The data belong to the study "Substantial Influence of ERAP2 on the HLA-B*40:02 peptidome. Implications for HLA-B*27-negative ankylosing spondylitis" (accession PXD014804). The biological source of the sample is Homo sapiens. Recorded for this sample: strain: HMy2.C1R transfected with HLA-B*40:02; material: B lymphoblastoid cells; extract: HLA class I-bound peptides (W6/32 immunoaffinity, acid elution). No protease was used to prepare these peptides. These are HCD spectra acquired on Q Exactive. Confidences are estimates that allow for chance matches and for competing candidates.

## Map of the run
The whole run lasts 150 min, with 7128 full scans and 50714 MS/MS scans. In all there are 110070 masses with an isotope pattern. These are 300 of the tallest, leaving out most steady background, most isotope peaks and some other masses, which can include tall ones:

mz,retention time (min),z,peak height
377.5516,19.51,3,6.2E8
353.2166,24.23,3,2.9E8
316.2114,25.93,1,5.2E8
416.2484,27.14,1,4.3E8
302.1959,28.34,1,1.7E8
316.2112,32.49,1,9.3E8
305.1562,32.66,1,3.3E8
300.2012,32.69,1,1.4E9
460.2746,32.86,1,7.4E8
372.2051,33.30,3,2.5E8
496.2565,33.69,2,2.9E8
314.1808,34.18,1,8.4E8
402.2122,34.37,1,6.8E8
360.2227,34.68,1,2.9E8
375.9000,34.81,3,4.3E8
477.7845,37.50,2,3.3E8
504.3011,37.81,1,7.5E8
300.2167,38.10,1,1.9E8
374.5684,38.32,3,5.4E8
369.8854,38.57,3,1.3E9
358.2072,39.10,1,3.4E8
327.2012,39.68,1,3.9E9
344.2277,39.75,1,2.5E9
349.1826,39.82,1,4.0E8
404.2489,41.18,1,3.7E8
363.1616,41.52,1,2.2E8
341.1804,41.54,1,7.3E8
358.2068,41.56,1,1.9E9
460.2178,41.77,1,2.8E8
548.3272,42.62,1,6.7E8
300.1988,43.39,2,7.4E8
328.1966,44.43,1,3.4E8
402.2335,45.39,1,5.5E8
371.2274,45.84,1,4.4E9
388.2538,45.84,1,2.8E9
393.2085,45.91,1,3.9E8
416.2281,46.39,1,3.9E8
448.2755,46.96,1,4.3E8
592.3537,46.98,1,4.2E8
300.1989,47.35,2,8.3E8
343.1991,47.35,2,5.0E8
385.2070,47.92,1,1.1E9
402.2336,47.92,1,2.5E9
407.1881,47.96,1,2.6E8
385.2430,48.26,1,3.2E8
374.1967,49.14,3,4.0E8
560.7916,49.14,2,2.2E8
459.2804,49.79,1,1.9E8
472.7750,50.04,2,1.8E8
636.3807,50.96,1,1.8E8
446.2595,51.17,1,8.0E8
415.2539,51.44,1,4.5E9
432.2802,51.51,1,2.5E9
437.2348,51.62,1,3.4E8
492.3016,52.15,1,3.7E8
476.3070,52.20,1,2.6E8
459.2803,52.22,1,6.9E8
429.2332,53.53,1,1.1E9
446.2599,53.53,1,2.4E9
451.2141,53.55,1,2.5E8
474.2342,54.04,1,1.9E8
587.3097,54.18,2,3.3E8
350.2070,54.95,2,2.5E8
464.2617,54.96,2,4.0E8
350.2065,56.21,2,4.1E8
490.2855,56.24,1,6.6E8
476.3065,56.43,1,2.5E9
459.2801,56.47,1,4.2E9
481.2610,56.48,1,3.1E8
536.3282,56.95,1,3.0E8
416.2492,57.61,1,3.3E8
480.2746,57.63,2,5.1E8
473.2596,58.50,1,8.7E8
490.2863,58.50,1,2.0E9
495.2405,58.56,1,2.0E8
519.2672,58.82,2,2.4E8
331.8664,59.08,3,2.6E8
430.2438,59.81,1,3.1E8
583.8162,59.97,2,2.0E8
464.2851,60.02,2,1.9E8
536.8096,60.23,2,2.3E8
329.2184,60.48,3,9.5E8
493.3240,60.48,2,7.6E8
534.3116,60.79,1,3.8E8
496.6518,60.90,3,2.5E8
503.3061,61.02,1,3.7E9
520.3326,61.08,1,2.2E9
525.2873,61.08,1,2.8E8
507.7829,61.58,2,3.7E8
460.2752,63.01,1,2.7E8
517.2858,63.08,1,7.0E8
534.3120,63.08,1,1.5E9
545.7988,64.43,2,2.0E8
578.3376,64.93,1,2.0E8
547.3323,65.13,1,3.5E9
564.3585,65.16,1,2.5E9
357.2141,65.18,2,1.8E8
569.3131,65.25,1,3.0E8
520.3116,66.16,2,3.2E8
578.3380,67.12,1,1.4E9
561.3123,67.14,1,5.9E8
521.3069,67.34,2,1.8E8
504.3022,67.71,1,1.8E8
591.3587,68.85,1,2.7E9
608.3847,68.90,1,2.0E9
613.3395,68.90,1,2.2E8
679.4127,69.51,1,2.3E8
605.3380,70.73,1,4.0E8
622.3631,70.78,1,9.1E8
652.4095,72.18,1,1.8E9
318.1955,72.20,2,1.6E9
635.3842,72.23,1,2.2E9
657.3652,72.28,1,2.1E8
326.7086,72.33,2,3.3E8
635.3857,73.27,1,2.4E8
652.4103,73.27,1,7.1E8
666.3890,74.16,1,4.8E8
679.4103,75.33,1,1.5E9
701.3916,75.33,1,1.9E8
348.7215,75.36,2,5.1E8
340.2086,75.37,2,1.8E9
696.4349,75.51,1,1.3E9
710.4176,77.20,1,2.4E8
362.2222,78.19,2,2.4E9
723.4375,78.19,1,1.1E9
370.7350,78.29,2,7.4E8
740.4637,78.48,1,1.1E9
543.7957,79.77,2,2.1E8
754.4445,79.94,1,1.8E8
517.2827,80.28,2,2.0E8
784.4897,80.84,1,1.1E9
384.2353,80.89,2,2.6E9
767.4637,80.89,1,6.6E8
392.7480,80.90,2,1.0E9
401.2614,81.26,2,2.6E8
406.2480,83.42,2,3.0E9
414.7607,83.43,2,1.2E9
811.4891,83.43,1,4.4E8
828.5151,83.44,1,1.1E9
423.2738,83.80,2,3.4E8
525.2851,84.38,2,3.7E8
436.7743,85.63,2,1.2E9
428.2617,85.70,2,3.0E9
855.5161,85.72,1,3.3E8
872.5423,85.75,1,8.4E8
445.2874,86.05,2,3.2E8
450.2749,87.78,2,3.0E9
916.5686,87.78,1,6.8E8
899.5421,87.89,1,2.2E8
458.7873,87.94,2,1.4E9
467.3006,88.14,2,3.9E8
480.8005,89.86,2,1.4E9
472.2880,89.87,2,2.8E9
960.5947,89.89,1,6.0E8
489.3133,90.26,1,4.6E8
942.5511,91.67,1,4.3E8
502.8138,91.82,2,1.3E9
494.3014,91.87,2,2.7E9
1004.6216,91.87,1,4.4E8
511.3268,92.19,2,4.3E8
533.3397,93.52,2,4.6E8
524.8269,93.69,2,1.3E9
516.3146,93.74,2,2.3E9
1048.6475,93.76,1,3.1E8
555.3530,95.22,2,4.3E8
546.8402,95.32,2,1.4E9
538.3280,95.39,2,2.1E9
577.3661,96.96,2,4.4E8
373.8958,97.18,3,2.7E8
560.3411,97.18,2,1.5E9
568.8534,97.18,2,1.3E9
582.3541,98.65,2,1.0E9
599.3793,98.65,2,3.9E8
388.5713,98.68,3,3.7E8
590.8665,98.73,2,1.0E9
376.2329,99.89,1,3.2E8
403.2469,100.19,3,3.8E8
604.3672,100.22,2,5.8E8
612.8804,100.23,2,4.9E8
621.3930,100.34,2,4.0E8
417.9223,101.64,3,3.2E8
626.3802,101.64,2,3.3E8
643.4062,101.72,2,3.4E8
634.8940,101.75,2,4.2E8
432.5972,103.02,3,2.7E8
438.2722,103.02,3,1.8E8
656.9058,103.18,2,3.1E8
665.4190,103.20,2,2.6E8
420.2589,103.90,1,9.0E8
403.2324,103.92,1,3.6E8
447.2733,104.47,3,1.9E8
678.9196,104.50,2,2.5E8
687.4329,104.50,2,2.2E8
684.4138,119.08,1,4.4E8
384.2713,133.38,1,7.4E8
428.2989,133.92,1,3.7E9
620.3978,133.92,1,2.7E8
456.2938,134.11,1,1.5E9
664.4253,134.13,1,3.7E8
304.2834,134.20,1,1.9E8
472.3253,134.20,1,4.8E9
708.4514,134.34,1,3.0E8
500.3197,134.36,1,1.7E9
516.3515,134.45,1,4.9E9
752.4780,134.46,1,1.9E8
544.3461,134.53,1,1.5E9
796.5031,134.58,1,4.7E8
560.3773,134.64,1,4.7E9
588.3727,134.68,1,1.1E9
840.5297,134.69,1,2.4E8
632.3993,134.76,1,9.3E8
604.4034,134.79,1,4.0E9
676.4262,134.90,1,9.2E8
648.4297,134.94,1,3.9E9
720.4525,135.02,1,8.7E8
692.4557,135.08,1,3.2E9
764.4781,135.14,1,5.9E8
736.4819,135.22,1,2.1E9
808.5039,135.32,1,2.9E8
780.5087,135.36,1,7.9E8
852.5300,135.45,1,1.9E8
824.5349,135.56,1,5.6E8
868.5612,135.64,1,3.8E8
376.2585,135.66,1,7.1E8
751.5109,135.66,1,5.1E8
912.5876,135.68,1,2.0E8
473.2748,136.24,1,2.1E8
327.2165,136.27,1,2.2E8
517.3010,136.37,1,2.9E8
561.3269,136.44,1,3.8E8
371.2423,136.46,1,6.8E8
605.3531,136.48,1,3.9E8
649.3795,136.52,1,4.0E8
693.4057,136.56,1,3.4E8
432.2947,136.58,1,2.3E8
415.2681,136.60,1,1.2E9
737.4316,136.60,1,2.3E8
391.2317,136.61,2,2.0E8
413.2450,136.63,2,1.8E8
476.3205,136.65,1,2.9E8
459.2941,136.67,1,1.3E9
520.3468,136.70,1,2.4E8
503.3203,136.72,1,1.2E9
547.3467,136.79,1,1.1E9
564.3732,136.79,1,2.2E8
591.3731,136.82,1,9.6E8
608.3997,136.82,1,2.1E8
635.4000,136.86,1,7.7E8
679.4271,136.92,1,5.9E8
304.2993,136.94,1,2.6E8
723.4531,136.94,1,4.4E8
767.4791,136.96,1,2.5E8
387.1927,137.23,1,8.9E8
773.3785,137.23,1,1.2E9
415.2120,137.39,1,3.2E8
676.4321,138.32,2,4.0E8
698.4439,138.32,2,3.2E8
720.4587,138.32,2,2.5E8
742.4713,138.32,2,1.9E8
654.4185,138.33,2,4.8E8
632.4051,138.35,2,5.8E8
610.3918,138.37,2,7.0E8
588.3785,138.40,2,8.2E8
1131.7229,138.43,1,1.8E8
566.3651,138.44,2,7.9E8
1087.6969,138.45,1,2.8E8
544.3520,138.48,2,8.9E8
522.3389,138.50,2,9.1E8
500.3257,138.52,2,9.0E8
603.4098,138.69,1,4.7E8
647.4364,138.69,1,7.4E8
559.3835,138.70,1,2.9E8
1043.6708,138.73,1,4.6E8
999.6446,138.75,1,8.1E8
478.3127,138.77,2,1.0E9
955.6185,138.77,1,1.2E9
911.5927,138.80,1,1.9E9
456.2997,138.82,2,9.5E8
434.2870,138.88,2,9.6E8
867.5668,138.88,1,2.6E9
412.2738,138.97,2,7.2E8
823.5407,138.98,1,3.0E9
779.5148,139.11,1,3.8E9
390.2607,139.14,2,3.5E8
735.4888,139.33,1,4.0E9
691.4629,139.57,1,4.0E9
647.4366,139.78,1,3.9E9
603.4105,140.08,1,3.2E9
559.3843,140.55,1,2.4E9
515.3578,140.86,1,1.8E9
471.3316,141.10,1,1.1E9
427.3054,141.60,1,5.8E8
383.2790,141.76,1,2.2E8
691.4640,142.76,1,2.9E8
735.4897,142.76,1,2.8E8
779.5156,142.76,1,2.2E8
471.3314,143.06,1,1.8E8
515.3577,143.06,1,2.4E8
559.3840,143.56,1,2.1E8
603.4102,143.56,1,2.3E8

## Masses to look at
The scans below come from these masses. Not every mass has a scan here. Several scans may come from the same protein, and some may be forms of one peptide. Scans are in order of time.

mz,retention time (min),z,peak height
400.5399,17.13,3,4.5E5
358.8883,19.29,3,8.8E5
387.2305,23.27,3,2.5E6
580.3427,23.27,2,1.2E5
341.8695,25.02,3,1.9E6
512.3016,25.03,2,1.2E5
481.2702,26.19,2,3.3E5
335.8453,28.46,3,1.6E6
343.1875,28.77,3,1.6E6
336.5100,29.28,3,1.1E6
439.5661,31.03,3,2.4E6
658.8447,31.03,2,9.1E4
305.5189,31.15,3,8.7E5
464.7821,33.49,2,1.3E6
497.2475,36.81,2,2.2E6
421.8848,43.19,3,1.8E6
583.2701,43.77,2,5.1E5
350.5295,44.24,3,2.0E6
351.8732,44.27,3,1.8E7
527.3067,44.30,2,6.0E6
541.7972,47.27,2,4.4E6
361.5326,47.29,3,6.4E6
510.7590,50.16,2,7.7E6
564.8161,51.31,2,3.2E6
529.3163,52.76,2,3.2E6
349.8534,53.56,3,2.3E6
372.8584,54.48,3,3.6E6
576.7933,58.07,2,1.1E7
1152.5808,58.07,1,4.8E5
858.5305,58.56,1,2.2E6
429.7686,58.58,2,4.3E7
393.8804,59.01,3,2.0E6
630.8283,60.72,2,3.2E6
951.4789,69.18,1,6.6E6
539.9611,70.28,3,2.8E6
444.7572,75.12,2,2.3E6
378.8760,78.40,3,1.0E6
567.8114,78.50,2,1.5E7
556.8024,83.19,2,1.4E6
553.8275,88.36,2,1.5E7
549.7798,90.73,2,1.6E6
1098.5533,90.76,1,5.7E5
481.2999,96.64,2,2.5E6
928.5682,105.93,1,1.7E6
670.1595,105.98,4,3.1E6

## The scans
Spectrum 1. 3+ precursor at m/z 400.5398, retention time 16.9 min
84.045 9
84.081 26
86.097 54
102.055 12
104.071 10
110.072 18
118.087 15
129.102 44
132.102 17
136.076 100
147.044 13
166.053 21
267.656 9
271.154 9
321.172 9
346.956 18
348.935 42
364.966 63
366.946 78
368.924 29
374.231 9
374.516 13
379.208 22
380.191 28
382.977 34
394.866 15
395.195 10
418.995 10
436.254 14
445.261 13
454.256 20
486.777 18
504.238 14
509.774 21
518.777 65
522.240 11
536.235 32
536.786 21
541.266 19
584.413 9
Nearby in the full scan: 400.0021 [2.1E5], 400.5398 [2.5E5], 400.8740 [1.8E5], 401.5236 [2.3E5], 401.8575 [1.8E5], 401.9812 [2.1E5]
Ions assigned:
ion	m/z
immonium Y	136.076
y8++	518.777
immonium L/I	86.097
immonium K-NH3	84.081
p-CH4SO+++	379.208
y8-H2O++	509.774
y1	166.053
y7++	454.256
y8-CH4SO++	486.777
p-NH3+++	394.866
immonium E	102.055
immonium E-H2O	84.045
Proposed sequence: YERISEKKM(+15.99), fairly high, 90%
Protein: Casein kinase I isoform delta (CSNK1D, P48730) (or a close relative)

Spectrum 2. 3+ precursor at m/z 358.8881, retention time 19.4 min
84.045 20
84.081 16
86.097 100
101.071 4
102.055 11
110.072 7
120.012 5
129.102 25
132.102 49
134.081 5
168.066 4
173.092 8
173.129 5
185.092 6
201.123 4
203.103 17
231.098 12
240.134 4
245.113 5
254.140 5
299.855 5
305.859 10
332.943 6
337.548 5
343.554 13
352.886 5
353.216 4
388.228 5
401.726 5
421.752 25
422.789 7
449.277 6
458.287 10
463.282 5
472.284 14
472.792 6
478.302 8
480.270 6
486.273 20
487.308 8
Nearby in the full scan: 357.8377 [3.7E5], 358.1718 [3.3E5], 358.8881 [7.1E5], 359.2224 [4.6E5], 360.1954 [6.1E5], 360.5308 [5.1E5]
Ions assigned:
ion	m/z
immonium L/I	86.097
y1	132.102
immonium E-H2O	84.045
a2	203.103
immonium K-NH3	84.081
b8++	472.284
b2	231.098
immonium E	102.055
y8-H2O++	478.302
y8++	487.308
y7++	422.789
int(SI-CO)	173.129
b8-H2O++	463.282
p-H2O+++	352.886
p-NH3+++	353.216
int(SI)	201.123
immonium Q	101.071
Proposed sequence: TEKKQKSIL, fairly high, 90%
Protein: Proteasome subunit alpha type-2 (PSMA2, P25787)

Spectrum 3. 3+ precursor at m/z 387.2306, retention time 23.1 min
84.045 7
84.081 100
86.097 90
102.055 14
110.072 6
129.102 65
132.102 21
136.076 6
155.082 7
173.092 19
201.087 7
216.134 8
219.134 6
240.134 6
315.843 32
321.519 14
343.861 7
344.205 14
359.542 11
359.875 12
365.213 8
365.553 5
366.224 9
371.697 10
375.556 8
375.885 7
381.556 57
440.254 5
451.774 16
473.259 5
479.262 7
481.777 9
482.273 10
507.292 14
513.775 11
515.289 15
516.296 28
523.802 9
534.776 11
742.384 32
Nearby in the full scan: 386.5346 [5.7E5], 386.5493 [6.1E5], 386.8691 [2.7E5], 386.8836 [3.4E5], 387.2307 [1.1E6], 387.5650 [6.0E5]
Ions assigned:
ion	m/z
immonium K-NH3	84.081
immonium L/I	86.097
p-NH3+++	381.556
y9++	516.296
y1	132.102
b3++	173.092
y8++	451.774
immonium E	102.055
y9-H2O++	507.292
immonium E-H2O	84.045
b2-H2O	240.134
y2	219.134
Proposed sequence: KESALRKQSL, high, 99%
Protein: Transforming acidic coiled-coil-containing protein 3 (TACC3, Q9Y6A5)

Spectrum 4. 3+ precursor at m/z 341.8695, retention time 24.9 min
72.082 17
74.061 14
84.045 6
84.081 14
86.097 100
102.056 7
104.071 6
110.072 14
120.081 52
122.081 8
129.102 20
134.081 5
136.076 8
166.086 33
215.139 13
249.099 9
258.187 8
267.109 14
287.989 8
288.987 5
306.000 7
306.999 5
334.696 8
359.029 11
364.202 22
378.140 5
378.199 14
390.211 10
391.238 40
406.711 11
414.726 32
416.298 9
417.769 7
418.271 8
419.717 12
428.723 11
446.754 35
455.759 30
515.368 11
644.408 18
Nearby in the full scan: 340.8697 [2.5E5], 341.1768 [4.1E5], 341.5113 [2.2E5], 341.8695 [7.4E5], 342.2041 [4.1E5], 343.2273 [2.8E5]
Ions assigned:
ion	m/z
immonium L/I	86.097
y6++	391.238
b7++	446.754
y7++	455.759
y5	644.408
immonium V	72.082
immonium H	110.072
int(EH)	267.109
immonium K-NH3	84.081
a2	215.139
y4	515.368
int(EH-H2O)	249.099
y3	416.298
y4++	258.187
immonium E	102.056
immonium E-H2O	84.045
Proposed sequence: LEHEVKRL, high, 99%
Protein: Rab11 family-interacting protein 4 (RAB11FIP4, Q86YS3)

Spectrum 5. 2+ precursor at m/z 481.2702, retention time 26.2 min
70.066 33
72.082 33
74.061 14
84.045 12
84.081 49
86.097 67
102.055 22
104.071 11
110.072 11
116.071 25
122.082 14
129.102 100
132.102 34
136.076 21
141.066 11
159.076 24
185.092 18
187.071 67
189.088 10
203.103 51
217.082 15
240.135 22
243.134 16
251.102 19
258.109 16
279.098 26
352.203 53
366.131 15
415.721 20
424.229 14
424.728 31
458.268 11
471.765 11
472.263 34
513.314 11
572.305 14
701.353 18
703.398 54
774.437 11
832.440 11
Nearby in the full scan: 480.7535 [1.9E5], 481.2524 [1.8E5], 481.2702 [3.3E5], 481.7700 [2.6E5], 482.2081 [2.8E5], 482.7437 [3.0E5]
Ions assigned:
ion	m/z
immonium L/I	86.097
immonium K-NH3	84.081
p-H2O++	472.263
y1	132.102
immonium E	102.055
b2-H2O	240.135
b7++	415.721
immonium T	74.061
immonium E-H2O	84.045
b4	458.268
Proposed sequence: KEISRDTL, medium, 75%; else something else, very low, 25%
Protein: Serine/threonine-protein kinase WNK3 (WNK3, Q9BYP7), if the peptide is right

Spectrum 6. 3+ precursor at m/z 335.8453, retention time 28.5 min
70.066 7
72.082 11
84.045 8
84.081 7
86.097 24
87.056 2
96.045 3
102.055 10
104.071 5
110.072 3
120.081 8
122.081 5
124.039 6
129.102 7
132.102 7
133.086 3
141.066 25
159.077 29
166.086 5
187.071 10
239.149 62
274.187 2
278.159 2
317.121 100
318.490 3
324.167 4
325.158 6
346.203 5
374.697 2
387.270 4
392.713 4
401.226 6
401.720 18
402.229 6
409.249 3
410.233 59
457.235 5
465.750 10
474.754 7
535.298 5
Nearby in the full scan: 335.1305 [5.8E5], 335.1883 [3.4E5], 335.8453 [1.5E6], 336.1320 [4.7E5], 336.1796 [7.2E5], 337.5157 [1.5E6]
Ions assigned:
ion	m/z
y7++	410.233
a2	159.077
y7-NH3++	401.720
immonium V	72.082
b2	187.071
y8-H2O++	465.750
immonium E	102.055
immonium E-H2O	84.045
immonium F	120.081
y8++	474.754
y6++	346.203
y1	166.086
y5	535.298
Proposed sequence: GEQRGGRVF, high, 99%
Protein: Integrin alpha-L (ITGAL, P20701)

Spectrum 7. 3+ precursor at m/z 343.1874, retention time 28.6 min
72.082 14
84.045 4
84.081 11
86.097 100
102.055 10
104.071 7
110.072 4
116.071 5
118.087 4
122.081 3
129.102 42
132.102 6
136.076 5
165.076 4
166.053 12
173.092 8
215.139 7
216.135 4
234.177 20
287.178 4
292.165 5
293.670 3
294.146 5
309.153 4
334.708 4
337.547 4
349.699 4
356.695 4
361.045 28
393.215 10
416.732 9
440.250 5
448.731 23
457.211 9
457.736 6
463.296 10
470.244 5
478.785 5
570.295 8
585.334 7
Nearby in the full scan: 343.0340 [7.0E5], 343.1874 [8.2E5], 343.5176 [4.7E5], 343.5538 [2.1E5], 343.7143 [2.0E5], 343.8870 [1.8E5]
Ions assigned:
ion	m/z
immonium L/I	86.097
y7-H2O++	448.731
y1	166.053
immonium K-NH3	84.081
immonium E	102.055
y6++	393.215
y3	457.211
y4	570.295
a2	215.139
y7++	457.736
immonium Y	136.076
y2	294.146
int(YK)	292.165
b4-H2O	440.250
int(SK)	216.135
immonium E-H2O	84.045
y5++	349.699
Proposed sequence: IESKIYKM(+15.99), high, 99%
Protein: Casein kinase I isoform delta (CSNK1D, P48730)

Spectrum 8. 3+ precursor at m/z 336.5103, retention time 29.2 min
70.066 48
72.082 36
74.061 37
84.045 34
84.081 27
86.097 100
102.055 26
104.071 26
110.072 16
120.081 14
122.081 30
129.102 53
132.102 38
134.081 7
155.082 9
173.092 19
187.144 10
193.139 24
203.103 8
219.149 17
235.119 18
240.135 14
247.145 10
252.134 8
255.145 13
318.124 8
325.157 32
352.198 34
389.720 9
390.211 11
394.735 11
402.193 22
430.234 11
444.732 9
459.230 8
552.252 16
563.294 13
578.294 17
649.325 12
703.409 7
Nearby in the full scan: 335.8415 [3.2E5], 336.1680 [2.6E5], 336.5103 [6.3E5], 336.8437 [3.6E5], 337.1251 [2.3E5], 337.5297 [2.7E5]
Ions assigned:
ion	m/z
immonium P	70.066
a1	74.061
immonium V	72.082
y3	352.198
immonium E-H2O	84.045
immonium K-NH3	84.081
immonium E	102.055
y5	578.294
immonium H	110.072
y2	255.145
y6	649.325
b4	430.234
y8-H2O++	444.732
a2	203.103
Proposed sequence: TEKAPEPHV, high, 99%
Protein: Rho GDP-dissociation inhibitor 2 (ARHGDIB, P52566)

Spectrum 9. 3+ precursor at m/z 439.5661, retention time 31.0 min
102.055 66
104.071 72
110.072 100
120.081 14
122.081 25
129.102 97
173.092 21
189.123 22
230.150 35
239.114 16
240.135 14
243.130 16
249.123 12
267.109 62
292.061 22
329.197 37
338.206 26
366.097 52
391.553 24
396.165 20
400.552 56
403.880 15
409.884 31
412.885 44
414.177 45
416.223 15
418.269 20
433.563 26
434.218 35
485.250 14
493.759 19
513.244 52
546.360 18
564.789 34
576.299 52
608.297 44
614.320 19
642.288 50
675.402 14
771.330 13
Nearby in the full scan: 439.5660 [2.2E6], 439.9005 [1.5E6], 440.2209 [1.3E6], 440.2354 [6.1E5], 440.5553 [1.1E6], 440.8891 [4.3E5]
Ions assigned:
ion	m/z
immonium H	110.072
immonium E	102.055
b2	267.109
b4	513.244
b5	642.288
b3	414.177
y6-H2O++	329.197
int(KT)	230.150
b9++	564.789
p-H2O+++	433.563
y6++	338.206
y2	189.123
y4	418.269
b3-H2O	396.165
b10++	614.320
y5	546.360
a2	239.114
y6	675.402
a4	485.250
immonium F	120.081
b6	771.330
Proposed sequence: HEFVEEKTKVA, high, 99%
Protein: SUMO-activating enzyme subunit 1 (SAE1, Q9UBE0)

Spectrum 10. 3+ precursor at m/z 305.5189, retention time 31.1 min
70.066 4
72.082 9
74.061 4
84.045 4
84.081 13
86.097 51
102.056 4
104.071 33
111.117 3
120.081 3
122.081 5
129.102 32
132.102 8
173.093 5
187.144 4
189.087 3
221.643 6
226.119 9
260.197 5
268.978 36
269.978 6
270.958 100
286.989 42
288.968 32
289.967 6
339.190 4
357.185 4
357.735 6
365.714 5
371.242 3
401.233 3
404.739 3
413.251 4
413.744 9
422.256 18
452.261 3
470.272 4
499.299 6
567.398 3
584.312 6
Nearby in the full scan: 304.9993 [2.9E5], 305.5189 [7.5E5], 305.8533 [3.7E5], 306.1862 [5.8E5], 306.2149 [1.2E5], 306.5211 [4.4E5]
Ions assigned:
ion	m/z
immonium L/I	86.097
y7++	422.256
immonium K-NH3	84.081
y7-NH3++	413.744
y1	132.102
y6++	357.735
a2	173.093
y2	260.197
immonium E-H2O	84.045
b3	357.185
immonium E	102.056
b4	470.272
y7-H2O++	413.251
b4-H2O	452.261
Proposed sequence: AERIANKL, high, 98%
Protein: Ankyrin repeat and EF-hand domain-containing protein 1 (ANKEF1, Q9NU02)

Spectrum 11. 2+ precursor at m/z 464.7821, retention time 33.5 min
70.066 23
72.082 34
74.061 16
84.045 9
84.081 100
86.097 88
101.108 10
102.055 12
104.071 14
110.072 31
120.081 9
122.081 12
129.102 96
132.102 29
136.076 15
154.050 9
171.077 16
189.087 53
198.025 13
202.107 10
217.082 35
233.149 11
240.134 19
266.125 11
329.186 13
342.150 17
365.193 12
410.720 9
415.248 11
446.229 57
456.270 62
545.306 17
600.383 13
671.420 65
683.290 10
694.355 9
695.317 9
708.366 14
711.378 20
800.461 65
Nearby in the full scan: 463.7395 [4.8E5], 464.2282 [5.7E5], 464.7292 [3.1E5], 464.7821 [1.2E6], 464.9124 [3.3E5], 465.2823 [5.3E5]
Ions assigned:
ion	m/z
immonium K-NH3	84.081
immonium L/I	86.097
y7	800.461
y6	671.420
p-NH3++	456.270
immonium V	72.082
b2-H2O	240.134
b3	329.186
y5	600.383
immonium E	102.055
a1	101.108
immonium E-H2O	84.045
Proposed sequence: KEANIRVV, fairly high, 90%
Protein: Poly [ADP-ribose] polymerase 1 (PARP1, P09874)

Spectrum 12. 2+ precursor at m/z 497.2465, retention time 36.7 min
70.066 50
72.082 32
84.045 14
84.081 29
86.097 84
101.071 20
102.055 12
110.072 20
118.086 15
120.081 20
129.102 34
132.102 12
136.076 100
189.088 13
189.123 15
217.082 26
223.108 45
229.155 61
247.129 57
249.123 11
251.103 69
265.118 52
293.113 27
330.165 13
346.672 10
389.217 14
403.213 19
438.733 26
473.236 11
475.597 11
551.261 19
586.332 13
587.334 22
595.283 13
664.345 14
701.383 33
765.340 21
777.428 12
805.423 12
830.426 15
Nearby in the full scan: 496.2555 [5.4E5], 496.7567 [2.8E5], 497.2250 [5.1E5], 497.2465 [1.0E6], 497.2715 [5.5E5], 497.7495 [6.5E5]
Ions assigned:
ion	m/z
immonium Y	136.076
immonium L/I	86.097
y2	229.155
a2	265.118
immonium P	70.066
y6	701.383
immonium K-NH3	84.081
b2	293.113
b6	765.340
immonium Q	101.071
y7	830.426
immonium E-H2O	84.045
y1	132.102
immonium E	102.055
int(EKQS)	473.236
Proposed sequence: YEEKQSPL, high, 98%
Protein: COMM domain-containing protein 4 (COMMD4, Q9H0A8)

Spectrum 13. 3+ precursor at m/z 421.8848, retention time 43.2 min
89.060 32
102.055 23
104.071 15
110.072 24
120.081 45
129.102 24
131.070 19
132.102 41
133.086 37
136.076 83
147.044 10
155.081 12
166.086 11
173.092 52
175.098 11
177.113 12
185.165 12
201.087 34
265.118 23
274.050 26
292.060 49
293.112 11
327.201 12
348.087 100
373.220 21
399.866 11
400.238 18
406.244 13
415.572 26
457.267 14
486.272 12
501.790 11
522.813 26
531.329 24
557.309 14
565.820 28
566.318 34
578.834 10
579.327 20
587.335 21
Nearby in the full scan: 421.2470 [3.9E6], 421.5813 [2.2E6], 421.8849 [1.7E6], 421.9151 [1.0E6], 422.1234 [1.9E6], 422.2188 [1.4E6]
Ions assigned:
ion	m/z
immonium Y	136.076
y1	132.102
immonium H	110.072
a2	265.118
immonium E	102.055
y8++	486.272
b2	293.112
Proposed sequence: YEVIM(+15.99)KSQHL, low, 60%; else something else, low, 40%
Protein: DNA-directed RNA polymerase I subunit RPA1 (POLR1A, O95602), if the peptide is right

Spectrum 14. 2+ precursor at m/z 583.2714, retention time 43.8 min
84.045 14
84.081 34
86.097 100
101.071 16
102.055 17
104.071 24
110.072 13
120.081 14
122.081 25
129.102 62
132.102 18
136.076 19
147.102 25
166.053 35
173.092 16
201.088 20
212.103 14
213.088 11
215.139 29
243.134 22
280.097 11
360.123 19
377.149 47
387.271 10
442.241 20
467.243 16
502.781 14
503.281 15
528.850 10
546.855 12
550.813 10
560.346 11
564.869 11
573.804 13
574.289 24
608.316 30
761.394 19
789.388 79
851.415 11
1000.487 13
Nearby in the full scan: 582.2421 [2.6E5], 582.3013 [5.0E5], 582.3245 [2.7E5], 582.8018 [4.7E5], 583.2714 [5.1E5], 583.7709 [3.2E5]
Ions assigned:
ion	m/z
immonium L/I	86.097
b6	789.388
y3	377.149
y1	166.053
a2	215.139
b2	243.134
y3-NH3	360.123
a6	761.394
immonium E	102.055
immonium Q	101.071
immonium E-H2O	84.045
immonium F	120.081
b8	1000.487
y2	280.097
Proposed sequence: LEDRFQPNM(+15.99), high, 98%
Protein: Proteasome subunit beta type-10 (PSMB10, P40306)

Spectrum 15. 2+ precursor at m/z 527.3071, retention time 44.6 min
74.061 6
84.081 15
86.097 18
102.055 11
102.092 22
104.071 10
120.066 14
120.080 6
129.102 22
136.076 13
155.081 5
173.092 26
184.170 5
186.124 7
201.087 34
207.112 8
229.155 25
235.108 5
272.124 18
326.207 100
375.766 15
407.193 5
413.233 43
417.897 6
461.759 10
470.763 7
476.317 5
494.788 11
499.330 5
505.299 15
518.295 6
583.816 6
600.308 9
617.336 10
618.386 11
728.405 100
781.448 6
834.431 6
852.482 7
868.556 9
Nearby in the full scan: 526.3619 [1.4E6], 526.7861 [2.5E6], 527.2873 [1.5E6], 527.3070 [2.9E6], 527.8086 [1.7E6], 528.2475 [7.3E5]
Ions assigned:
ion	m/z
y3	326.207
b7	728.405
b8++	413.233
y2	229.155
immonium L/I	86.097
immonium K-NH3	84.081
immonium E	102.055
b9++	461.759
b6	600.308
b5-H2O++	235.108
Proposed sequence: GERSGLKPPL, fairly high, 90%
Protein: Transforming acidic coiled-coil-containing protein 3 (TACC3, Q9Y6A5)
Probable second peptide in the scan: AEAYLGKTVT (2+), giving y1 120.066, b2 201.087, b3 272.124, y5 505.299, y6 618.386, y7 781.448, b8 834.431, y8 852.482

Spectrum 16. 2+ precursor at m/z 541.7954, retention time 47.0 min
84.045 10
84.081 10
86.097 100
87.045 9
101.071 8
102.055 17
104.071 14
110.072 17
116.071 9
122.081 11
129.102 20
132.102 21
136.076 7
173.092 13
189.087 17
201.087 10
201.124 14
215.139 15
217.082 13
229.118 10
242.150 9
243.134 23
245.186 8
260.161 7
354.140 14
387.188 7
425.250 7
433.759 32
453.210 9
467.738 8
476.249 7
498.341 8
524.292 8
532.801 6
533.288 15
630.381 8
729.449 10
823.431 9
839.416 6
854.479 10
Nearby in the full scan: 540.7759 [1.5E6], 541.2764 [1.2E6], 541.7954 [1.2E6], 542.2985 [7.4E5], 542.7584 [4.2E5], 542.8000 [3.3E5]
Ions assigned:
ion	m/z
immonium L/I	86.097
y7++	433.759
y2-NH3	243.134
y1	132.102
immonium E	102.055
a2	189.087
immonium H	110.072
p-NH3++	533.288
b3	354.140
b2	217.082
immonium E-H2O	84.045
y6	729.449
immonium K-NH3	84.081
y2-H2O	242.150
b4	453.210
b7	823.431
immonium Q	101.071
b8-NH3++	467.738
y5	630.381
y2	260.161
b8++	476.249
Proposed sequence: SEHVKLEQL, high, 99%
Protein: Rho GTPase-activating protein 1 (ARHGAP1, Q07960)

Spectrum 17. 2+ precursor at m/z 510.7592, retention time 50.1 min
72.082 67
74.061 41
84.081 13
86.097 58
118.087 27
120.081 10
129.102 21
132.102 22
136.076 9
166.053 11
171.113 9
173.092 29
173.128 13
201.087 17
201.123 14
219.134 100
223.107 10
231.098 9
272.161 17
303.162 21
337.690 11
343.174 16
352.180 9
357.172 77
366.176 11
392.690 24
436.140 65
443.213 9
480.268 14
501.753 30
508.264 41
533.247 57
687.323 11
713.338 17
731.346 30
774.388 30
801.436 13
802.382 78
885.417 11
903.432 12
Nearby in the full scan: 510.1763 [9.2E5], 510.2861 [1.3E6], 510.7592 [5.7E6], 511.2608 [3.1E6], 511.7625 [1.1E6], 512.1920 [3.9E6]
Ions assigned:
ion	m/z
y2	219.134
b7	802.382
b6-H2O++	357.172
immonium V	72.082
b4	533.247
immonium T	74.061
b6	731.346
a7	774.388
p-H2O++	501.753
int(TA)	173.092
y1	118.087
b7-H2O++	392.690
y3-H2O	272.161
b6-H2O	713.338
y2-H2O	201.123
b8	903.432
b6++	366.176
b8-H2O	885.417
immonium F	120.081
b8-H2O++	443.213
Proposed sequence: RDFNPTATV, fairly high, 95%
Protein: Hexokinase-1 (HK1, P19367)

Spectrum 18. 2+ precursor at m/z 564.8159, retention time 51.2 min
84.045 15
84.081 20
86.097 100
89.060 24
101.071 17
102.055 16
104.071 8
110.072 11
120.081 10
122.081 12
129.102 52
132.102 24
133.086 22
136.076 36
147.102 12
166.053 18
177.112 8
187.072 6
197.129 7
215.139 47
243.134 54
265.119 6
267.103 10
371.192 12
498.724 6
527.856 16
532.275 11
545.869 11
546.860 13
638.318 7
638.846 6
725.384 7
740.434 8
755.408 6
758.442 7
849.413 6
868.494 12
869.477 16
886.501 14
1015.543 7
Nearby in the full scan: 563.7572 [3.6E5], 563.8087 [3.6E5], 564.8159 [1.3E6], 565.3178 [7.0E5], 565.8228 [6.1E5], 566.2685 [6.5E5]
Ions assigned:
ion	m/z
immonium L/I	86.097
b2	243.134
a2	215.139
y1	132.102
immonium K-NH3	84.081
immonium Q	101.071
immonium E	102.055
y7-NH3	869.477
immonium E-H2O	84.045
y7	886.501
b7	868.494
b3	371.192
b6	740.434
y6	758.442
y8	1015.543
Proposed sequence: LEQKIQQEL, medium, 80%; else LEQERVIEL, very low, 15%
Protein: Charged multivesicular body protein 4a (CHMP4A, Q9BY43), if the peptide is right

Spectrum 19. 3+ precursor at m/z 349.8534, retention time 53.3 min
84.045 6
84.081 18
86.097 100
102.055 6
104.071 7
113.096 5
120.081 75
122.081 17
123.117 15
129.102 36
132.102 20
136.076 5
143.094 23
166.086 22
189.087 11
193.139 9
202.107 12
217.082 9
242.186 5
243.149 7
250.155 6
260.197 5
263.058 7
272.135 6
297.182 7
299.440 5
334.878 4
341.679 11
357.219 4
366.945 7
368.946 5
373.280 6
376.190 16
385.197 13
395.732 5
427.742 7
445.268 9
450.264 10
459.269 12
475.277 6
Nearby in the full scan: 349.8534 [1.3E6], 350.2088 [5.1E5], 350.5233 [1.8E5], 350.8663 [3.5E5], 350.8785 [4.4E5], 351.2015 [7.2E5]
Ions assigned:
ion	m/z
immonium L/I	86.097
immonium F	120.081
y1	166.086
immonium K-NH3	84.081
b7-H2O++	376.190
b7++	385.197
b6++	341.679
a2	189.087
b2	217.082
immonium E	102.055
immonium E-H2O	84.045
Proposed sequence: SEKSIHSIF, fairly high, 95%
Protein: Rho-related GTP-binding protein Rho6 (RND1, Q92730)

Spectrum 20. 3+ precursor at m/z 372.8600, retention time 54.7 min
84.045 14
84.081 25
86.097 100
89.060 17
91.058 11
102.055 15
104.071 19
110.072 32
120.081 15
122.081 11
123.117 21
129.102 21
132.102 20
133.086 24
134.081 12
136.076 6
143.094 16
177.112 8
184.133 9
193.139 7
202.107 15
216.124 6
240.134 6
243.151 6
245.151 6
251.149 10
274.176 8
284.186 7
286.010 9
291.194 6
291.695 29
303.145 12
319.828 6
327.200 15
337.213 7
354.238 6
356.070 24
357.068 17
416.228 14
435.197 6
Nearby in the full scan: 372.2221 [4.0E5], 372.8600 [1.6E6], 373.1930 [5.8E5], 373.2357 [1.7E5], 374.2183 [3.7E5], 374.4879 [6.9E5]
Ions assigned:
ion	m/z
immonium L/I	86.097
immonium H	110.072
immonium K-NH3	84.081
immonium E	102.055
immonium F	120.081
immonium E-H2O	84.045
y3	416.228
y2	303.145
b2-H2O	240.134
Proposed sequence: KEAESGVIHF, low, 60%; else something else, low, 40%
Protein: Zinc finger BED domain-containing protein 4 (ZBED4, O75132), if the peptide is right

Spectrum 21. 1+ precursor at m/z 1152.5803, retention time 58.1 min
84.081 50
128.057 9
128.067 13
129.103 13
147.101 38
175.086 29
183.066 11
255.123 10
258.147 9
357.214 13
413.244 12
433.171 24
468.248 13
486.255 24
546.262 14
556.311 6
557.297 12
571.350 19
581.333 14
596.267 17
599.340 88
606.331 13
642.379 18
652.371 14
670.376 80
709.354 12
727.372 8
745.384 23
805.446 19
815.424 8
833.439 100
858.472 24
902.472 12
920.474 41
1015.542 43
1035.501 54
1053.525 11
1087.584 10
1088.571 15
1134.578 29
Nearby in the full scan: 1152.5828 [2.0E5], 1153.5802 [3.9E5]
Ions assigned:
ion	m/z
b7	833.439
b5	599.340
b6	670.376
b9	1035.501
immonium K-NH3	84.081
b8	920.474
p-H2O	1134.578
b4	486.255
a5	571.350
a7	805.446
a6	642.379
b6-H2O	652.371
b5-H2O	581.333
b3	357.214
b8-H2O	902.472
b2	258.147
b7-H2O	815.424
Proposed sequence: KEVEIAYSDV, high, 99%
Protein: Chloride intracellular channel protein 4 (CLIC4, Q9Y696)

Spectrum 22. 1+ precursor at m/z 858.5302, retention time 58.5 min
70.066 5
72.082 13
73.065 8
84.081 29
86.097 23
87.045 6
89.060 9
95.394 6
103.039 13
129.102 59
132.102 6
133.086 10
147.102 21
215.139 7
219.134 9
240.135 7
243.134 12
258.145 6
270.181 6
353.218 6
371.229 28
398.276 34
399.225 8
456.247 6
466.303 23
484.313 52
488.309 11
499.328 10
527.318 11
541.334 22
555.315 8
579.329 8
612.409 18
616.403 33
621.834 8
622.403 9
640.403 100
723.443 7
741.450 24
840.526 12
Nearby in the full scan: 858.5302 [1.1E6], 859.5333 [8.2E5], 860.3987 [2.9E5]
Ions assigned:
ion	m/z
b6	640.403
b4	484.313
int(KLGV)	398.276
y6	616.403
immonium K-NH3	84.081
b3	371.229
b7	741.450
b4-H2O	466.303
immonium L/I	86.097
b5	541.334
a6	612.409
immonium V	72.082
b2	243.134
p-H2O	840.526
y5	488.309
y2	219.134
a2	215.139
int(EK-H2O)	240.135
b7-H2O	723.443
int(LGV)	270.181
int(EK)	258.145
Proposed sequence: LEKLGVTV, high, 99%
Protein: Actin-related protein 2 (ACTR2, P61160)

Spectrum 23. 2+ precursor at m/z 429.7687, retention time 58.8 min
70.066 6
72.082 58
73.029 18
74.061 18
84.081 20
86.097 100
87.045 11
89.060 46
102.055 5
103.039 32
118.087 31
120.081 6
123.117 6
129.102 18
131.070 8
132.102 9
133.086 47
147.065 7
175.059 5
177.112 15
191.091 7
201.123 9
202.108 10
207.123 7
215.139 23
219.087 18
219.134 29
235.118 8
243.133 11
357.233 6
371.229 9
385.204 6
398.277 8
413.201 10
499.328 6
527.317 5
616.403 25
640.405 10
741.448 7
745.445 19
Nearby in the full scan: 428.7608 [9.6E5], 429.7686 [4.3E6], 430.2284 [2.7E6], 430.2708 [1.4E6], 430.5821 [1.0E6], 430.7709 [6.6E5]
The same neutral mass as scan 22, in a different charge state and at about the same time. Shared peaks include that scan's b2, b3, b6, b7, y2 and y6.
Ions assigned:
ion	m/z
immonium L/I	86.097
immonium V	72.082
y1	118.087
y2	219.134
y6	616.403
a2	215.139
immonium K-NH3	84.081
y7	745.445
immonium T	74.061
b2	243.133
b6	640.405
y2-H2O	201.123
b3	371.229
int(KLGV)	398.277
b7	741.448
immonium E	102.055
Proposed sequence: LEKLGVTV, high, 99%
Protein: Actin-related protein 2 (ACTR2, P61160)

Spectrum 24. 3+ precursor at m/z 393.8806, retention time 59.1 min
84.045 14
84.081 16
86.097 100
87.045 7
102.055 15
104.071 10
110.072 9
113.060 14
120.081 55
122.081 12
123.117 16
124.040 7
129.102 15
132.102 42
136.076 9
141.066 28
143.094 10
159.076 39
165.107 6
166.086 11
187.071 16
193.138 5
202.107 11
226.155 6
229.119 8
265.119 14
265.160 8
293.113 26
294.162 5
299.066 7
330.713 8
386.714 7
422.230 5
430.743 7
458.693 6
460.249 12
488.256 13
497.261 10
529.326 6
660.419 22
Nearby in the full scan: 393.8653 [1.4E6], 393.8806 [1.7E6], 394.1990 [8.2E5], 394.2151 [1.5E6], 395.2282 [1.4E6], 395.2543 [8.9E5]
Ions assigned:
ion	m/z
immonium L/I	86.097
immonium F	120.081
y1	132.102
immonium K-NH3	84.081
immonium E	102.055
immonium E-H2O	84.045
Proposed sequence: KEKEGEVFTL, low, 60%; else something else, low, 40%
Protein: Centrosomal protein of 290 kDa (CEP290, O15078), if the peptide is right

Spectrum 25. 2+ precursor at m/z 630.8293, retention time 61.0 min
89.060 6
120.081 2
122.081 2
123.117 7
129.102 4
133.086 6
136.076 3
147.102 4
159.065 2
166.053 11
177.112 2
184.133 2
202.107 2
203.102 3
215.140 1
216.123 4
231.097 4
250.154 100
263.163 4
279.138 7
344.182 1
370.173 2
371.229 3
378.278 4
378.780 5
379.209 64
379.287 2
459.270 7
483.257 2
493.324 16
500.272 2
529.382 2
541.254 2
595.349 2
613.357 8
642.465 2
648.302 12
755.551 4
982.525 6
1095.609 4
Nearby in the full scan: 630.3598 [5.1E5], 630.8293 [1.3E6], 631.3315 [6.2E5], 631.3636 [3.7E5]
Ions assigned:
ion	m/z
y6	648.302
y1	166.053
b5	613.357
y2	279.138
b9	982.525
b10	1095.609
b3	371.229
b9-NH3++	483.257
b4	500.272
b5-H2O	595.349
y2-CH4SO	215.140
Proposed sequence: KEIELPSGQLM(+15.99), high, 99%
Protein: RNA cytidine acetyltransferase (NAT10, Q9H0A0)

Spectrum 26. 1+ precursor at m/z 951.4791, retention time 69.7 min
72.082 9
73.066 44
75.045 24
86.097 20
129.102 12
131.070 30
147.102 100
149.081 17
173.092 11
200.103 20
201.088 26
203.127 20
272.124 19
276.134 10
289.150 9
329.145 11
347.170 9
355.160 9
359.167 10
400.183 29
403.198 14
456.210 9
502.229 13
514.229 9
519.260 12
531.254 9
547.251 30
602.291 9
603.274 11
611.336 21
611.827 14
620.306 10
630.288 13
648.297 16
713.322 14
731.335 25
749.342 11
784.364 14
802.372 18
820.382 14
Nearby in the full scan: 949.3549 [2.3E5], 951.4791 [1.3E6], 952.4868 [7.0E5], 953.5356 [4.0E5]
Ions assigned:
ion	m/z
b5	547.251
b4	400.183
b2	201.088
b7-H2O	731.335
immonium L/I	86.097
b3	272.124
b8-H2O	802.372
b6	648.297
b8	820.382
b6-H2O	630.288
a5	519.260
a2	173.092
b7	749.342
int(EAQ)	329.145
a6	620.306
int(AQF)	347.170
Proposed sequence: AEAQFTTAL, high, 99%
Protein: MAU2 chromatid cohesion factor homolog (MAU2, Q9Y6X3)

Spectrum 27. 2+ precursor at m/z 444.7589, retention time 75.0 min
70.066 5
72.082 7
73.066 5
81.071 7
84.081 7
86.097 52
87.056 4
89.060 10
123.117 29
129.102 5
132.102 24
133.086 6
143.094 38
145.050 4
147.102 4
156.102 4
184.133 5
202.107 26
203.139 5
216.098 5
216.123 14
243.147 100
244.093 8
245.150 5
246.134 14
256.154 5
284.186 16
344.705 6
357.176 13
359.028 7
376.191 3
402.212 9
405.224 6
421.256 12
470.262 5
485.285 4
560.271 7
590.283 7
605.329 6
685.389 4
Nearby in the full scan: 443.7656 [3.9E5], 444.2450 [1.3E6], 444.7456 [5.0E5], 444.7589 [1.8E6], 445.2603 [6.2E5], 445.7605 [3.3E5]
Ions assigned: -
Proposed sequence: no confident match

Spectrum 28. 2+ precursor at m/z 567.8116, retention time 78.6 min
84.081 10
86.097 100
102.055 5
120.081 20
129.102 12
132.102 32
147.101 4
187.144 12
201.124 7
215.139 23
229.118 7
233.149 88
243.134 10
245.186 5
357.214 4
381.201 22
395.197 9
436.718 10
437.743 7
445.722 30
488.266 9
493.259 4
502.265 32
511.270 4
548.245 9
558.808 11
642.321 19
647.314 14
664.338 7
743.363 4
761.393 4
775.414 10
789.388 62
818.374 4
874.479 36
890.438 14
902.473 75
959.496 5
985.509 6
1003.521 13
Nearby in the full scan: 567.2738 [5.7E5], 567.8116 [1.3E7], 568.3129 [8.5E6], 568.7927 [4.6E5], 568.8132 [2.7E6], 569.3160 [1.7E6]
Ions assigned:
ion	m/z
immonium L/I	86.097
y2	233.149
b7	902.473
b6	789.388
y7-H2O	874.479
b8++	502.265
y1	132.102
a2	215.139
immonium F	120.081
b5	642.321
b8	1003.521
p-H2O++	558.808
b2	243.134
b6++	395.197
y7-H2O++	437.743
b8-H2O	985.509
immonium E	102.055
a6	761.393
y8++	511.270
b8-H2O++	493.259
Proposed sequence: LERNEFITL, high, 99%
Protein: Poly(A) polymerase gamma (PAPOLG, Q9BWT3)

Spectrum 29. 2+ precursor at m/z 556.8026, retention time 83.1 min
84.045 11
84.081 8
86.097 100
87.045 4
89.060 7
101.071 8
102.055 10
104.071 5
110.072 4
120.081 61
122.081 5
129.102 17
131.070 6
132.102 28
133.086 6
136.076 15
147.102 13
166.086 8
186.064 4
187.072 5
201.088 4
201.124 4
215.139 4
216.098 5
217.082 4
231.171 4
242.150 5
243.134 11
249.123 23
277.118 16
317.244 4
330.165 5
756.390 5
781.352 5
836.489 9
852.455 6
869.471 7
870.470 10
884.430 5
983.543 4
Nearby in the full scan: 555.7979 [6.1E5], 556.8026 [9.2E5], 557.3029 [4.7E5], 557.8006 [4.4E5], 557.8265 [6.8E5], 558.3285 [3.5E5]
Ions assigned:
ion	m/z
immonium L/I	86.097
immonium F	120.081
y1	132.102
a2	249.123
b2	277.118
y2-NH3	243.134
immonium E-H2O	84.045
immonium E	102.055
y7	836.489
immonium K-NH3	84.081
immonium Q	101.071
y3-NH3	330.165
int(SQ)	216.098
y2-H2O	242.150
int(LS)	201.124
Proposed sequence: FETKFLSQI, fairly high, 90%
Protein: Hexokinase-1 (HK1, P19367) (or a close relative)

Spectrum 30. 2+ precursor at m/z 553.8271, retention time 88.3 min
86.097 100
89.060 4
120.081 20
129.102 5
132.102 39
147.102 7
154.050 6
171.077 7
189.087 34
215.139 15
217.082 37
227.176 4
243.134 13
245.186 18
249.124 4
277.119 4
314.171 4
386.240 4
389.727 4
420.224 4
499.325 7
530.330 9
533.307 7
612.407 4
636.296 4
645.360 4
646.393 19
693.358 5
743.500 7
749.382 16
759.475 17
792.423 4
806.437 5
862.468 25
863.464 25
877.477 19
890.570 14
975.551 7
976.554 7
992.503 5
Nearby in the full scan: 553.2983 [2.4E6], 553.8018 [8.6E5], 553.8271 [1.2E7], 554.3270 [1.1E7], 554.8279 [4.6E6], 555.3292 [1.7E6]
Ions assigned:
ion	m/z
immonium L/I	86.097
y1	132.102
b2	217.082
a2	189.087
b8 isotope	863.464
b8	862.468
immonium F	120.081
y2	245.186
b7	749.382
y8	890.570
b9 isotope	976.554
b9	975.551
y7	743.500
int(EF)	277.119
y2-H2O	227.176
int(EF-CO)	249.124
int(FGSK)	420.224
b6	636.296
int(GSKI)	386.240
Proposed sequence: SEFGSKIILL, high, 99%
Protein: Cytoskeleton-associated protein 5 (CKAP5, Q14008)

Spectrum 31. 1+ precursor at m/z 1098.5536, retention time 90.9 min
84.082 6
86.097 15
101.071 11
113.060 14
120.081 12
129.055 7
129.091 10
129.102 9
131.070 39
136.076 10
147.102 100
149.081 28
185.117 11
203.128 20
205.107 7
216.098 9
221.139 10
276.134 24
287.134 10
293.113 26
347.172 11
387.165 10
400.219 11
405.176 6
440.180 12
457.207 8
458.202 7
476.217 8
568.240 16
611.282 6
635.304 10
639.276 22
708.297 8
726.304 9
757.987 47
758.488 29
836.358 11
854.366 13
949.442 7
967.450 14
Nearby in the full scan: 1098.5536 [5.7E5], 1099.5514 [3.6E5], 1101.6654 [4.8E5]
Ions assigned:
ion	m/z
b2	293.113
b5	639.276
b4	568.240
immonium L/I	86.097
b8	967.450
b7	854.366
immonium F	120.081
b3	440.180
b7-H2O	836.358
immonium Q	101.071
int(FQA)	347.172
int(ASQL)	400.219
int(QAS)	287.134
immonium Y	136.076
int(EFQ-H2O)	387.165
b6	726.304
b6-H2O	708.297
b8-H2O	949.442
int(EFQ)	405.176
a5	611.282
Proposed sequence: YEFQASQLL, fairly high, 90%
Protein: Leucine-rich repeat and WD repeat-containing protein 1 (LRWD1, Q9UFC0)

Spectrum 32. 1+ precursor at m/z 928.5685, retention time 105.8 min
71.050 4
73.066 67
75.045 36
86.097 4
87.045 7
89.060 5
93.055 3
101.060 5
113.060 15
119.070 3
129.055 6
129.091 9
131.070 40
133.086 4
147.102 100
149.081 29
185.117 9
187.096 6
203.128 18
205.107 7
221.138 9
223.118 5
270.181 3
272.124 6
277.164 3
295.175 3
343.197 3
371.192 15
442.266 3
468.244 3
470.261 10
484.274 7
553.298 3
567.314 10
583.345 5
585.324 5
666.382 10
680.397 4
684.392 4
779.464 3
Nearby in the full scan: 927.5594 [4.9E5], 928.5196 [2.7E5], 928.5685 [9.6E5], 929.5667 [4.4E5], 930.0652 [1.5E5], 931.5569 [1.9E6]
Ions assigned:
ion	m/z
b4	371.192
b5	470.261
b7-H2O	666.382
b3	272.124
b6	583.345
immonium L/I	86.097
b7	684.392
a5	442.266
a4	343.197
b8-H2O	779.464
Proposed sequence: AEAVVLTLL, fairly high, 90%
Protein: GPI-anchor transamidase component GPAA1 (GPAA1, O43292)

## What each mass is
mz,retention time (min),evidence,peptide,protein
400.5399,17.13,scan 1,YERISEKKM(+15.99),CSNK1D (or a close relative)
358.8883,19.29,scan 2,TEKKQKSIL,PSMA2
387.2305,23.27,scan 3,KESALRKQSL,TACC3
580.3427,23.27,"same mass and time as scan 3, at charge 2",KESALRKQSL,TACC3
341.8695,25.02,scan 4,LEHEVKRL,RAB11FIP4
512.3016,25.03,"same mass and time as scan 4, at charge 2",LEHEVKRL,RAB11FIP4
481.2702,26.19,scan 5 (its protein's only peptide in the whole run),KEISRDTL (uncertain),"WNK3, if the peptide is right (rests on one peptide)"
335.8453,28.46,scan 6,GEQRGGRVF,ITGAL
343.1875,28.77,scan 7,IESKIYKM(+15.99),CSNK1D
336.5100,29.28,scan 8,TEKAPEPHV,ARHGDIB
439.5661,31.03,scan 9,HEFVEEKTKVA,SAE1
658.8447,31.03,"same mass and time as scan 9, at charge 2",HEFVEEKTKVA,SAE1
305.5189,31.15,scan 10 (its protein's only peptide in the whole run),AERIANKL,ANKEF1 (rests on one peptide)
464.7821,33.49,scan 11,KEANIRVV,PARP1
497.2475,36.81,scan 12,YEEKQSPL,COMMD4
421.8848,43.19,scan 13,YEVIM(+15.99)KSQHL (uncertain),"POLR1A, if the peptide is right"
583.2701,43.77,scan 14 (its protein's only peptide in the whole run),LEDRFQPNM(+15.99),PSMB10 (rests on one peptide)
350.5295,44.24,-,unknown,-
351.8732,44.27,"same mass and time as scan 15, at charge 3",GERSGLKPPL,TACC3
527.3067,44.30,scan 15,GERSGLKPPL,TACC3
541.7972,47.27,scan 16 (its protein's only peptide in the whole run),SEHVKLEQL,ARHGAP1 (rests on one peptide)
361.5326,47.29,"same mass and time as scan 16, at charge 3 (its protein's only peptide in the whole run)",SEHVKLEQL,ARHGAP1 (rests on one peptide)
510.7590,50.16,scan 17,RDFNPTATV,HK1
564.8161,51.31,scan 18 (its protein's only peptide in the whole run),LEQKIQQEL (uncertain),"CHMP4A, if the peptide is right (rests on one peptide)"
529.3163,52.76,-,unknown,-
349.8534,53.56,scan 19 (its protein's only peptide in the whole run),SEKSIHSIF,RND1 (rests on one peptide)
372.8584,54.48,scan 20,KEAESGVIHF (uncertain),"ZBED4, if the peptide is right"
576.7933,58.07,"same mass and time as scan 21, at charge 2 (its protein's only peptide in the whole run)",KEVEIAYSDV,CLIC4 (rests on one peptide)
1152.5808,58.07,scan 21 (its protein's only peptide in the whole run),KEVEIAYSDV,CLIC4 (rests on one peptide)
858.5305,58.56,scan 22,LEKLGVTV,ACTR2
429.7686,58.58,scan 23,LEKLGVTV,ACTR2
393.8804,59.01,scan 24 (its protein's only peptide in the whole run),KEKEGEVFTL (uncertain),"CEP290, if the peptide is right (rests on one peptide)"
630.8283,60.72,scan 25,KEIELPSGQLM(+15.99),NAT10
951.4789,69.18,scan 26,AEAQFTTAL,MAU2
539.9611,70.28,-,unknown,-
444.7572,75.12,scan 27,unknown,-
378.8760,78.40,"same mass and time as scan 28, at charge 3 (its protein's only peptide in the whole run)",LERNEFITL,PAPOLG (rests on one peptide)
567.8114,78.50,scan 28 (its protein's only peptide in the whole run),LERNEFITL,PAPOLG (rests on one peptide)
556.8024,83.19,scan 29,FETKFLSQI,HK1 (or a close relative)
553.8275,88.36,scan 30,SEFGSKIILL,CKAP5
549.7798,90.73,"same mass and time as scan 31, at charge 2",YEFQASQLL,LRWD1
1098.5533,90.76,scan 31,YEFQASQLL,LRWD1
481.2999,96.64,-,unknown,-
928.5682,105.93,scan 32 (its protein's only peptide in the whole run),AEAVVLTLL,GPAA1 (rests on one peptide)
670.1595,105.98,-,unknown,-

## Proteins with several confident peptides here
- Scans 1 and 7: 2 peptides of Casein kinase I isoform delta (CSNK1D, P48730). These scans cover residues 51-58 and 225-233 of its 415 residues. 1 of the peptides could also come from a close relative.
- Scans 3 and 15: 2 peptides of Transforming acidic coiled-coil-containing protein 3 (TACC3, Q9Y6A5). These scans cover residues 358-367 and 550-559 of its 838 residues.
- Scans 17 and 29: 2 peptides of Hexokinase-1 (HK1, P19367). These scans cover residues 53-61 and 782-790 of its 917 residues. 1 of the peptides could also come from a close relative.